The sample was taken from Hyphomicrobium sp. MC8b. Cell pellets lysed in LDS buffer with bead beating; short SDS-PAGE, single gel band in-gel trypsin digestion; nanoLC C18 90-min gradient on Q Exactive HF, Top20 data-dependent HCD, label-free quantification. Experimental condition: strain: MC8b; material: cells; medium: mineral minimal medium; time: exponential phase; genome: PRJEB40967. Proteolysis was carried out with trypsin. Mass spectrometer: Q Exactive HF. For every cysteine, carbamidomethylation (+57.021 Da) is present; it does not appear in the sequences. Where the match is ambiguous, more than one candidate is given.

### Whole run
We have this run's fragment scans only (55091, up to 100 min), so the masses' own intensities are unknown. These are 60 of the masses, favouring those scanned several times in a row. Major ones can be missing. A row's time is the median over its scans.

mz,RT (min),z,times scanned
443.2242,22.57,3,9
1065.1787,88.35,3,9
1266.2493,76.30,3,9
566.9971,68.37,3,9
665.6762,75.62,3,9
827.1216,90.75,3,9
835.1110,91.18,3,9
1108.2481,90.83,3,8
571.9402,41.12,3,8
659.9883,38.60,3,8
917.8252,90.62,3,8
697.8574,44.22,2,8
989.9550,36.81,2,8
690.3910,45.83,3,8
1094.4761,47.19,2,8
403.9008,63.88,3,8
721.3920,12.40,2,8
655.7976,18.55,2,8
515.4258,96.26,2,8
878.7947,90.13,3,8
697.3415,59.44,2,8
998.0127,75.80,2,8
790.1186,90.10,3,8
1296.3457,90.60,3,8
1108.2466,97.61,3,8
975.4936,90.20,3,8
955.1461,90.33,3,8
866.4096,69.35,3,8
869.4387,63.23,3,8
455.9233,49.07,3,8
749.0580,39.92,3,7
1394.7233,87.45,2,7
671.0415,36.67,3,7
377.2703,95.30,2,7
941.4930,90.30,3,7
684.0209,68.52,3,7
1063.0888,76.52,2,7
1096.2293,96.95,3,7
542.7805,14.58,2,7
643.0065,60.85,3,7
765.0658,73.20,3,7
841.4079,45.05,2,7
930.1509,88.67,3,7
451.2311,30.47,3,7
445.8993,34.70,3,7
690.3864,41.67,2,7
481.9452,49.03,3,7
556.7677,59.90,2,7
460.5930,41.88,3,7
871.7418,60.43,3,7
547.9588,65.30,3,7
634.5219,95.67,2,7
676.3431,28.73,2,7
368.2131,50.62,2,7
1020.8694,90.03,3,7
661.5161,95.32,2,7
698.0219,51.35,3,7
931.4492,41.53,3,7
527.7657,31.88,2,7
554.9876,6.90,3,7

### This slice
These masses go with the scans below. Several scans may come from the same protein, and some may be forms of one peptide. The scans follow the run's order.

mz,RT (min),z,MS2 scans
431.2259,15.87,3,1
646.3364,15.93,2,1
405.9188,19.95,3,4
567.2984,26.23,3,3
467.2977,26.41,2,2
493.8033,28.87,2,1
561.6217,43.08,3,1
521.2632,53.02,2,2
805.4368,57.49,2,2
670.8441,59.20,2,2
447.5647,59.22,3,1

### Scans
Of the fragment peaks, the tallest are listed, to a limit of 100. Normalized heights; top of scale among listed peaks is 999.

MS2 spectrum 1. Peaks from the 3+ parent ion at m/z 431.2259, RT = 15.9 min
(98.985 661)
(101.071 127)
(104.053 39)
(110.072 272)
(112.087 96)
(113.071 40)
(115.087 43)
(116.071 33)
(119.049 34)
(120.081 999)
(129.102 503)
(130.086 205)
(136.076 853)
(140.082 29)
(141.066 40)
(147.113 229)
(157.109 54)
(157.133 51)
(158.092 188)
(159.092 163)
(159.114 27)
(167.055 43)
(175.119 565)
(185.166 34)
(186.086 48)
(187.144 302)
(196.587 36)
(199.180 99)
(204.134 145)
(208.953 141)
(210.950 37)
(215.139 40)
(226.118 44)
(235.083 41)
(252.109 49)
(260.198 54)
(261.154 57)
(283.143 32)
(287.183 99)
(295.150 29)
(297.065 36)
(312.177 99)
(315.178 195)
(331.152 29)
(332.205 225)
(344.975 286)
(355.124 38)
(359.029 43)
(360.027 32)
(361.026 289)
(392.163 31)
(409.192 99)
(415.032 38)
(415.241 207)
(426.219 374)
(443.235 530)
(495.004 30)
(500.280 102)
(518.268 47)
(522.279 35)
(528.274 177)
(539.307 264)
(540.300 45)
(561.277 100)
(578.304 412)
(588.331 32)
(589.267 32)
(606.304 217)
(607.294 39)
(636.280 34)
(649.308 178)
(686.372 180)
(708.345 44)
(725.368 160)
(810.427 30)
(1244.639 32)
Peak annotations:
m/z 120.081: immonium F
m/z 136.076: immonium Y
m/z 175.119: y(1)
m/z 443.235: b(4)
m/z 578.304: a(5)
m/z 426.219: y(3)
m/z 110.072: immonium H
m/z 539.307: y(4)
m/z 606.304: b(5)
m/z 415.241: a(4)
m/z 315.178: b(3)
m/z 158.092: b(3)++
m/z 686.372: y(5)
m/z 101.071: immonium Q
m/z 287.183: a(3)
m/z 409.192: y(3)-NH3
m/z 312.177: y(2)
m/z 112.087: immonium R-NH3
m/z 157.109: y(1)-H2O
m/z 252.109: internal NH
m/z 522.279: y(4)-NH3
m/z 589.267: b(5)-NH3
m/z 295.150: y(2)-NH3
Leading candidate: RSAQYFINHR (confident)

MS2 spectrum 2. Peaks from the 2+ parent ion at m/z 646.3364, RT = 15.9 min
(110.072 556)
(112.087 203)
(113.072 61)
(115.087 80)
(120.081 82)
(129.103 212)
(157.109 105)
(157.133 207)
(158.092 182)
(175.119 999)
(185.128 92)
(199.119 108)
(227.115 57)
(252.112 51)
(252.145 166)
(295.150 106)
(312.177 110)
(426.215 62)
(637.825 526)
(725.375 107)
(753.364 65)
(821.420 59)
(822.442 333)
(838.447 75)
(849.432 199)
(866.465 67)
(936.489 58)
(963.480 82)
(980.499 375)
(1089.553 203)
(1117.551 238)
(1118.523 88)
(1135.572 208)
The same neutral mass as scan 1, in a different charge state and at about the same time. The peaks in common include that scan's y(1), y(2) and y(3).
Peak annotations:
m/z 175.119: y(1)
m/z 110.072: immonium H
m/z 637.825: p-NH3++
m/z 980.499: b(8)
m/z 1117.551: b(9)
m/z 1135.572: y(9)
m/z 1089.553: a(9)
m/z 112.087: immonium R-NH3
m/z 849.432: y(6)
m/z 158.092: y(1)-NH3
m/z 312.177: y(2)
m/z 725.375: a(6)
m/z 295.150: y(2)-NH3
m/z 157.109: y(1)-H2O
m/z 1118.523: y(9)-NH3
m/z 120.081: immonium F
m/z 963.480: b(8)-NH3
m/z 866.465: b(7)
m/z 753.364: b(6)
m/z 426.215: y(3)
m/z 227.115: b(2)-NH3
Leading candidate: RSAQYFINHR (confident)

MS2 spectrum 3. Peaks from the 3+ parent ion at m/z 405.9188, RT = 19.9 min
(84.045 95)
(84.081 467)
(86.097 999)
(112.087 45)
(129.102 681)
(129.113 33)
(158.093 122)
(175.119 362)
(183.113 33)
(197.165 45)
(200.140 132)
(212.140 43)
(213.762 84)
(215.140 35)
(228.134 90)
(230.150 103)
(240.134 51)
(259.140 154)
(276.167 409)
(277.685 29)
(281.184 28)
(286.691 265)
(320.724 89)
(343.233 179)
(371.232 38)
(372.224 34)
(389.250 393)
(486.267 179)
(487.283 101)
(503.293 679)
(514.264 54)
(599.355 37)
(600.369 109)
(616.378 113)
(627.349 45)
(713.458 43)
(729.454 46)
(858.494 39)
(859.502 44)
Peak annotations:
m/z 86.097: immonium L/I
m/z 503.293: y(4)
m/z 84.081: immonium K-NH3
m/z 276.167: y(2)
m/z 389.250: y(3)
m/z 175.119: y(1)
m/z 486.267: y(4)-NH3
m/z 259.140: y(2)-NH3
m/z 200.140: internal LN-CO
m/z 158.093: y(1)-NH3
m/z 616.378: y(5)
m/z 600.369: b(5)
m/z 230.150: b(2)
m/z 487.283: b(4)
m/z 84.045: immonium E-H2O
m/z 228.134: internal LN
m/z 729.454: y(6)
m/z 112.087: immonium R-NH3
m/z 713.458: b(6)
m/z 212.140: b(2)-H2O
m/z 858.494: y(7)
m/z 599.355: y(5)-NH3
m/z 215.140: internal LT
m/z 372.224: y(3)-NH3
m/z 129.113: immonium R
Leading candidate: TKKEILNLTR (probable)

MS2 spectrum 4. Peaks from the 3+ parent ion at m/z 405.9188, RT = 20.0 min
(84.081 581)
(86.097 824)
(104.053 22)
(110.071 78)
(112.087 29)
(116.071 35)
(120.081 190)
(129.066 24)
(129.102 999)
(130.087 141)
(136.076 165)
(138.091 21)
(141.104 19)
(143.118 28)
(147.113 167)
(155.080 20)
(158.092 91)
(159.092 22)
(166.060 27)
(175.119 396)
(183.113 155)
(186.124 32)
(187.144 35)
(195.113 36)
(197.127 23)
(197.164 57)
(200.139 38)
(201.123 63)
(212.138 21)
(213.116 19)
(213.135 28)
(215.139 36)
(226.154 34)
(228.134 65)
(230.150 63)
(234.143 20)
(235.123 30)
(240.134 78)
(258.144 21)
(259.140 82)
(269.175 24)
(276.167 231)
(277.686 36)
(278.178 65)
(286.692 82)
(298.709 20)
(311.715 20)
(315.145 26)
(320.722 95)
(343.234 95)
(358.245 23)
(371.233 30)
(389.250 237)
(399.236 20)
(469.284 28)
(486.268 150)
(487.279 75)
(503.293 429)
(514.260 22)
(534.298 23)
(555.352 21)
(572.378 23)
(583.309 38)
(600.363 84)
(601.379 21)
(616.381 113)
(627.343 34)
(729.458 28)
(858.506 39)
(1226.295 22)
The same precursor as scan 3 and at about the same time. Recurring here: scan 3's b(5), y(1), y(2), y(3), y(4), y(5), y(6) and y(7).
Peak annotations:
m/z 86.097: immonium L/I
m/z 84.081: immonium K-NH3
m/z 503.293: y(4)
m/z 175.119: y(1)
m/z 389.250: y(3)
m/z 276.167: y(2)
m/z 486.268: y(4)-NH3
m/z 616.381: y(5)
m/z 158.092: y(1)-NH3
m/z 600.363: b(5)
m/z 259.140: y(2)-NH3
m/z 240.134: internal KE-H2O
m/z 228.134: internal LN
m/z 230.150: b(2)
m/z 858.506: y(7)
m/z 200.139: internal LN-CO
m/z 215.139: internal LT
m/z 187.144: internal LT-CO
m/z 186.124: y(3)-H2O++
m/z 112.087: immonium R-NH3
m/z 469.284: b(4)-H2O
m/z 729.458: y(6)
m/z 197.127: internal LT-H2O
m/z 572.378: a(5)
m/z 358.245: b(3)
m/z 258.144: internal KE
m/z 212.138: b(2)-H2O
Leading candidate: TKKEILNLTR (confident)

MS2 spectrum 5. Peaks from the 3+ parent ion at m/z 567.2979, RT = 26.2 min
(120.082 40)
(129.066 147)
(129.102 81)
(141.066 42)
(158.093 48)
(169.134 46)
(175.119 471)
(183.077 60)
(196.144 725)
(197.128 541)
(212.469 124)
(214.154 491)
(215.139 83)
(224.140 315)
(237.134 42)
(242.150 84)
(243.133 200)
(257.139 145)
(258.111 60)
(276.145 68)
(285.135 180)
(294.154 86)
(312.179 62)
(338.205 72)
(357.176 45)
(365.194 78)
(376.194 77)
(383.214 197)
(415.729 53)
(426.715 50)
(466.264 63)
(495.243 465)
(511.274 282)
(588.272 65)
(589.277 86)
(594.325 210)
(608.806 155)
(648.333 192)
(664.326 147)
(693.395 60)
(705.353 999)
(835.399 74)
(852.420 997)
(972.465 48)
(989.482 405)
Peak annotations:
m/z 705.353: y(6)
m/z 852.420: y(7)
m/z 214.154: a(2)
m/z 175.119: y(1)
m/z 495.243: y(8)++
m/z 989.482: y(8)
m/z 224.140: b(2)-H2O
m/z 511.274: y(4)
m/z 594.325: b(6)-H2O
m/z 243.133: internal LE
m/z 383.214: y(3)
m/z 648.333: y(5)
m/z 285.135: internal HF
m/z 608.806: y(11)++
m/z 664.326: y(12)-H2O++
m/z 129.066: internal AG
m/z 257.139: internal HF-CO
m/z 294.154: internal GVH
m/z 242.150: b(2)
m/z 215.139: internal LE-CO
m/z 365.194: internal AGVH
m/z 835.399: y(7)-NH3
m/z 338.205: b(3)-NH3
m/z 466.264: b(4)-H2O
m/z 312.179: y(2)
m/z 258.111: internal EAG
m/z 693.395: b(7)-H2O
m/z 415.729: b(8)-H2O++
m/z 426.715: y(7)++
m/z 158.093: y(1)-NH3
m/z 972.465: y(8)-NH3
m/z 357.176: internal EAGV
m/z 237.134: internal VH
m/z 120.082: immonium F
Leading candidate: QLLEAGVHFGHQAHR (confident)

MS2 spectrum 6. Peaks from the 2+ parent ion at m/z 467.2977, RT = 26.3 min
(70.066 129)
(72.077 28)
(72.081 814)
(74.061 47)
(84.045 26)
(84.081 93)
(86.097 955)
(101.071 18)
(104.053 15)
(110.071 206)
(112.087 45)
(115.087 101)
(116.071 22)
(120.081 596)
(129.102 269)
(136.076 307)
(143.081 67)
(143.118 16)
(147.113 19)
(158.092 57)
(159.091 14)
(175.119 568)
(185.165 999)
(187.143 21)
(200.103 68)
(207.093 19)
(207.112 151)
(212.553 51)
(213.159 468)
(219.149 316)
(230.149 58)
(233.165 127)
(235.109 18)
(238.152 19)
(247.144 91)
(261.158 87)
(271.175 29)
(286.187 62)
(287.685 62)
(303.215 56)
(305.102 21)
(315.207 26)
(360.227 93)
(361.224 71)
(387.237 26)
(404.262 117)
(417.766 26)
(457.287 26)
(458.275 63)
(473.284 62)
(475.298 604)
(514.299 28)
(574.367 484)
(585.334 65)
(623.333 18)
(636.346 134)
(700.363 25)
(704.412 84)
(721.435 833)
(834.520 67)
Peak annotations:
m/z 185.165: a(2)
m/z 86.097: immonium L/I
m/z 721.435: y(6)
m/z 72.081: immonium V
m/z 475.298: y(4)
m/z 120.081: immonium F
m/z 175.119: y(1)
m/z 574.367: y(5)
m/z 213.159: b(2)
m/z 219.149: internal FV-CO
m/z 233.165: internal LF-CO
m/z 404.262: y(3)
m/z 84.081: immonium K-NH3
m/z 360.227: b(3)
m/z 247.144: internal FV
m/z 261.158: internal LF
m/z 704.412: y(6)-NH3
m/z 361.224: y(6)++
m/z 834.520: y(7)
m/z 458.275: y(4)-NH3
m/z 286.187: y(2)-NH3
m/z 287.685: y(5)++
m/z 230.149: internal TK
m/z 158.092: y(1)-NH3
m/z 303.215: y(2)
m/z 74.061: immonium T
m/z 112.087: immonium R-NH3
m/z 457.287: y(4)-H2O
m/z 387.237: y(3)-NH3
m/z 417.766: y(7)++
m/z 238.152: y(4)++
Leading candidate: VLFVATKR (confident)

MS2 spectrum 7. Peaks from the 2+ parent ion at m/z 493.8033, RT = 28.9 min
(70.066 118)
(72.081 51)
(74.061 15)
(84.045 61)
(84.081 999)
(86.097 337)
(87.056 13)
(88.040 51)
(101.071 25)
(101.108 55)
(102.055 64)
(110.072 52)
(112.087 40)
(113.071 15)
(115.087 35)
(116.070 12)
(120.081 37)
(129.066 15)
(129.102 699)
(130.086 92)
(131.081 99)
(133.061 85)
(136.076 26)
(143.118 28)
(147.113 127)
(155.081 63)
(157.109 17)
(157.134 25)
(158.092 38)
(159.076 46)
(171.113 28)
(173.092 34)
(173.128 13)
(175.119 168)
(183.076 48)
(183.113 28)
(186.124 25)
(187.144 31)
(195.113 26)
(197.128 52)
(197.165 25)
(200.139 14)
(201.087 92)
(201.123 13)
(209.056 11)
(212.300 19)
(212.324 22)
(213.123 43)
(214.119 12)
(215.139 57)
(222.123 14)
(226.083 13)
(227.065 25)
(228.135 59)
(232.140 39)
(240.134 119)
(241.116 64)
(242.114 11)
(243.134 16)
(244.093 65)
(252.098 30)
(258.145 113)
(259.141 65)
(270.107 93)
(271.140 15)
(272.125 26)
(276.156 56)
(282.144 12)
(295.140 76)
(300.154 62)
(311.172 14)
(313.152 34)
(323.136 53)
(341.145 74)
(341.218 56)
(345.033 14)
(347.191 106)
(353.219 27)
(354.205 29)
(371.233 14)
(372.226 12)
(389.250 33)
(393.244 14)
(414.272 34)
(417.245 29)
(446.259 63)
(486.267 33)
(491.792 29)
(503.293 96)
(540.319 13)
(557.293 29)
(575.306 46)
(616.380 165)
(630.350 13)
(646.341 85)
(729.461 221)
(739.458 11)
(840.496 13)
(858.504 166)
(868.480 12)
Against scan 3, this peptide measures about 229.14 Da lighter. Shared peaks include scan 3's y(1), y(3), y(4), y(5), y(6) and y(7). Shifted by that mass: that scan's b(4) to 258.145 (b(2) here), b(5) to 371.233 (b(3) here).
Peak annotations:
m/z 84.081: immonium K-NH3
m/z 86.097: immonium L/I
m/z 729.461: y(6)
m/z 175.119: y(1)
m/z 858.504: y(7)
m/z 616.380: y(5)
m/z 240.134: b(2)-H2O
m/z 258.145: b(2)
m/z 503.293: y(4)
m/z 259.141: y(2)-NH3
m/z 241.116: b(2)-NH3
m/z 102.055: immonium E
m/z 84.045: immonium E-H2O
m/z 341.218: internal ILN
m/z 101.108: a(1)
m/z 112.087: immonium R-NH3
m/z 158.092: y(1)-NH3
m/z 486.267: y(4)-NH3
m/z 389.250: y(3)
m/z 354.205: b(3)-NH3
m/z 353.219: b(3)-H2O
m/z 157.109: y(1)-H2O
m/z 74.061: immonium T
m/z 371.233: b(3)
m/z 840.496: y(7)-H2O
m/z 87.056: immonium N
m/z 372.226: y(3)-NH3
Leading candidate: KEILNLTR (confident)

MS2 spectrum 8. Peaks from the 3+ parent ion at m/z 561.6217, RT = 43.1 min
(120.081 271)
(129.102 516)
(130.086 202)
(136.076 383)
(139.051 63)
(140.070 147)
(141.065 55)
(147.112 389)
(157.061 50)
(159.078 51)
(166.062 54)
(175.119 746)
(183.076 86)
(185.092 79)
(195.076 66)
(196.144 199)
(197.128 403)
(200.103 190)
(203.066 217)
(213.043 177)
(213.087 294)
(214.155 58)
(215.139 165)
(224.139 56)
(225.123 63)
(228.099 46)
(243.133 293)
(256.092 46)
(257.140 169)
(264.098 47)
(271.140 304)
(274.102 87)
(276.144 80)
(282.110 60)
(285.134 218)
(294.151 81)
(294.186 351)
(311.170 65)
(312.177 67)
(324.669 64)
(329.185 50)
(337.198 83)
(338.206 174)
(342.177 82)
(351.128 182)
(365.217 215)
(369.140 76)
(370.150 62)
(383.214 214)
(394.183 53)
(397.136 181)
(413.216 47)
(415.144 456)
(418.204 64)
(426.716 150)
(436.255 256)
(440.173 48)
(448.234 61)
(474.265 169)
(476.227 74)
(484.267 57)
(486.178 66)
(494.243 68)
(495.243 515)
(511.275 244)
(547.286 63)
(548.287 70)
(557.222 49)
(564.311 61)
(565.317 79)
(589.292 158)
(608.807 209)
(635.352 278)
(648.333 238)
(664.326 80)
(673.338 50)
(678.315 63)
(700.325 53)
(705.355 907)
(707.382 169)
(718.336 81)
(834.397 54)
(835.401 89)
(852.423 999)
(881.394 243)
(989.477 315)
Relative to scan 5, the neutral mass is about 17.03 Da lighter. The peaks in common include that scan's y(4), y(5), y(6), y(7), y(7)++, y(8), y(8)++ and y(11)++. Moved by the same mass: scan 5's b(2) to 225.123.
Peak annotations:
m/z 852.423: y(7)
m/z 705.355: y(6)
m/z 175.119: y(1)
m/z 495.243: y(8)++
m/z 197.128: a(2)
m/z 989.477: y(8)
m/z 120.081: immonium F
m/z 511.275: y(4)
m/z 648.333: y(5)
m/z 383.214: y(3)
m/z 608.807: y(11)++
m/z 338.206: b(3)
m/z 426.716: y(7)++
m/z 835.401: y(7)-NH3
m/z 664.326: y(12)-H2O++
m/z 494.243: y(4)-NH3
m/z 312.177: y(2)
m/z 418.204: y(7)-NH3++
m/z 324.669: y(5)++
m/z 225.123: b(2)
m/z 394.183: internal GHQA
Leading candidate: [Gln->pyro-Glu]-QLLEAGVHFGHQAHR (confident)
Probably mixed in: QLYEDALDR (2+, m/z 561.78): y(4) 474.265, y(5) 589.292, y(6) 718.336, y(7) 881.394

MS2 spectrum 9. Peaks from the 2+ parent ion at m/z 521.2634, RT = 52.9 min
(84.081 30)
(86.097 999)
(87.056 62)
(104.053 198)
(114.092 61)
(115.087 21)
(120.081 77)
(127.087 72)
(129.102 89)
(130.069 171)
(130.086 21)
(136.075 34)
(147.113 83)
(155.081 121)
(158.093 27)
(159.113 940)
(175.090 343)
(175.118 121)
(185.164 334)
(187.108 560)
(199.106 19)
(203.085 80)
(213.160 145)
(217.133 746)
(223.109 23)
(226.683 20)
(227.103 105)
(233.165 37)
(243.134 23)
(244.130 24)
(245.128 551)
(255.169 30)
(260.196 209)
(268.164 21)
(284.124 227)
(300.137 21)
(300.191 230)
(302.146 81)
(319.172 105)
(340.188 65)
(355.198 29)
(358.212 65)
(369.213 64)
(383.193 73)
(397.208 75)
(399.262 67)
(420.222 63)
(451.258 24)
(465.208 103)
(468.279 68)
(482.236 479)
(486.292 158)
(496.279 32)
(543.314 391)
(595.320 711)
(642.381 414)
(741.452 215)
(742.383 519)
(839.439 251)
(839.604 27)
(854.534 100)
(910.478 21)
Peak annotations:
m/z 86.097: immonium L/I
m/z 217.133: internal PF-CO
m/z 595.320: y(5)
m/z 245.128: internal PF
m/z 742.383: y(6)
m/z 482.236: y(4)
m/z 175.090: a(2)
m/z 839.439: y(7)
m/z 104.053: immonium M
m/z 175.118: y(1)
m/z 319.172: y(3)
m/z 465.208: y(4)-NH3
m/z 302.146: y(3)-NH3
m/z 203.085: b(2)
m/z 120.081: immonium F
m/z 358.212: internal PFI
m/z 420.222: y(7)++
m/z 136.075: immonium Y
m/z 158.093: y(1)-NH3
m/z 910.478: y(8)
m/z 300.137: b(3)
Leading candidate: MAPFIYGSR (confident)
Probably mixed in: SVIVVGPELK (2+, m/z 520.82): y(1) 147.113, b(2) 187.108, y(2) 260.196, b(3) 300.191, b(4) 399.262, y(4) 486.292, y(5) 543.314, y(6) 642.381, y(7) 741.452, y(8) 854.534

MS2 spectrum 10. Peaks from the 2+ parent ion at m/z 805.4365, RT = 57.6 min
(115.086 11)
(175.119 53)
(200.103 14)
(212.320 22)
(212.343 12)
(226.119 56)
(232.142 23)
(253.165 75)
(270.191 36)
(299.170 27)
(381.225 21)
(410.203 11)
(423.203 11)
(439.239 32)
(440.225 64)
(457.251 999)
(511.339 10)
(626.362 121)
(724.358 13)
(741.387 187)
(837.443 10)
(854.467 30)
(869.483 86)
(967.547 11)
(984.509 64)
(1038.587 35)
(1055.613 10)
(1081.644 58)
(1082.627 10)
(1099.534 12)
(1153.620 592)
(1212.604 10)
Peak annotations:
m/z 457.251: y(4)
m/z 1153.620: b(10)
m/z 741.387: b(6)
m/z 626.362: b(5)
m/z 869.483: y(8)
m/z 253.165: b(2)-NH3
m/z 440.225: y(4)-NH3
m/z 984.509: y(9)
m/z 226.119: internal PQ
m/z 175.119: y(1)
m/z 270.191: b(2)
m/z 1038.587: b(9)
m/z 439.239: y(4)-H2O
m/z 854.467: b(7)
m/z 232.142: y(2)
m/z 381.225: b(3)-NH3
m/z 724.358: b(6)-NH3
m/z 1099.534: y(10)
m/z 967.547: b(8)
m/z 511.339: b(4)
m/z 837.443: b(7)-NH3
Leading candidate: LRQLDDILADPQGR (confident)

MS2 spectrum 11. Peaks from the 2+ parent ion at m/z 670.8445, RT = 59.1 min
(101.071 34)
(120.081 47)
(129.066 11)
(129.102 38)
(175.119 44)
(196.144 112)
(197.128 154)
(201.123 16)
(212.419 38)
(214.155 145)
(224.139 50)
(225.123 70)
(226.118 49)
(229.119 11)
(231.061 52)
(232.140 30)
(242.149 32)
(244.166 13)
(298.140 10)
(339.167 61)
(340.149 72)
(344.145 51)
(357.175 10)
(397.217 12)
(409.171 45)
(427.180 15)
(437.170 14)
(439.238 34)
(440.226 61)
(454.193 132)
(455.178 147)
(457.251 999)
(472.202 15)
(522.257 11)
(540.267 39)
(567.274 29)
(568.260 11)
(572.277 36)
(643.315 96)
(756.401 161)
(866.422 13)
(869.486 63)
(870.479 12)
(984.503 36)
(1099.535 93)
Against scan 10, the neutral mass is about 269.18 Da lighter. Shared peaks include scan 10's y(1), y(2), y(4), y(8), y(9) and y(10). Moved by the same mass: that scan's b(4) to 242.149 (b(2) here), b(5) to 357.175 (b(3) here), b(6) to 472.202 (b(4) here).
Peak annotations:
m/z 457.251: y(4)
m/z 756.401: y(7)
m/z 455.178: b(4)-NH3
m/z 214.155: a(2)
m/z 454.193: b(4)-H2O
m/z 643.315: y(6)
m/z 1099.535: y(10)
m/z 340.149: b(3)-NH3
m/z 225.123: b(2)-NH3
m/z 869.486: y(8)
m/z 440.226: y(4)-NH3
m/z 339.167: b(3)-H2O
m/z 231.061: internal DD
m/z 344.145: internal LDD
m/z 224.139: b(2)-H2O
m/z 226.118: internal PQ
m/z 175.119: y(1)
m/z 572.277: y(5)
m/z 984.503: y(9)
m/z 439.238: y(4)-H2O
m/z 101.071: a(1)
m/z 242.149: b(2)
m/z 232.140: y(2)
m/z 567.274: b(5)-H2O
m/z 201.123: internal LD-CO
m/z 472.202: b(4)
m/z 866.422: b(8)-H2O
m/z 568.260: b(5)-NH3
m/z 229.119: internal LD
m/z 357.175: b(3)
Leading candidate: QLDDILADPQGR (confident)

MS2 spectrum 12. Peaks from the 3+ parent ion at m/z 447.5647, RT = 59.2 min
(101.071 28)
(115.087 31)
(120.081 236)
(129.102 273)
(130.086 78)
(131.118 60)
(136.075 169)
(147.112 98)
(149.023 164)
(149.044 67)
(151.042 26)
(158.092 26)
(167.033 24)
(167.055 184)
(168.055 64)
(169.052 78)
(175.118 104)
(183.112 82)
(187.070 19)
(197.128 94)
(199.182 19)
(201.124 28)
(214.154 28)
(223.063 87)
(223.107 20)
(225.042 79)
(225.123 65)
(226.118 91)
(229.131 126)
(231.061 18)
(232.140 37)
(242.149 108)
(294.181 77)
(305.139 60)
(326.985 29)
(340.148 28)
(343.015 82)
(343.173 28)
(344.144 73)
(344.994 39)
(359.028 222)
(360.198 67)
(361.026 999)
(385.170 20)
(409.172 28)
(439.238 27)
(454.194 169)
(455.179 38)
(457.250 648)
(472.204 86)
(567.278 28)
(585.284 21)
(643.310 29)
The same neutral mass as scan 11, in a different charge state and at about the same time. Shared peaks include that scan's b(2), b(4), y(1), y(2), y(4) and y(6).
Peak annotations:
m/z 457.250: y(4)
m/z 454.194: b(4)-H2O
m/z 229.131: y(4)++
m/z 242.149: b(2)
m/z 175.118: y(1)
m/z 472.204: b(4)
m/z 344.144: internal LDD
m/z 360.198: y(3)
m/z 225.123: b(2)-NH3
m/z 455.179: b(4)-NH3
m/z 232.140: y(2)
m/z 643.310: y(6)
m/z 214.154: a(2)
m/z 343.173: y(3)-NH3
m/z 101.071: a(1)
m/z 567.278: b(5)-H2O
m/z 340.148: b(3)-NH3
m/z 439.238: y(4)-H2O
m/z 158.092: y(1)-NH3
m/z 585.284: b(5)
Leading candidate: QLDDILADPQGR (confident)

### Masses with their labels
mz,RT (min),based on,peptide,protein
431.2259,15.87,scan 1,RSAQYFINHR,rpsB
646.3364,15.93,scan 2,RSAQYFINHR,rpsB
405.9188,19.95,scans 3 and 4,TKKEILNLTR,rpsB
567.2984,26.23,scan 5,QLLEAGVHFGHQAHR,rpsB
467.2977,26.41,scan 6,VLFVATKR,rpsB
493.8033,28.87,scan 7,KEILNLTR,rpsB
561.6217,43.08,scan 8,[Gln->pyro-Glu]-QLLEAGVHFGHQAHR,rpsB
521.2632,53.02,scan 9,MAPFIYGSR,rpsB
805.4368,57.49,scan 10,LRQLDDILADPQGR,rpsB
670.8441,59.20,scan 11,QLDDILADPQGR,rpsB
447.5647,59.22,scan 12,QLDDILADPQGR,rpsB

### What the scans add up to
- Scans 1, 2, 3, 4, 5, 6, 7, 8, 9, 10, 11 and 12: 8 peptides of Small ribosomal subunit protein uS2 (rpsB, N0B5J7, Hyphomicrobium denitrificans). These scans cover residues 10-24, 29-37, 69-76, 88-97 and 116-139 of its 329 residues.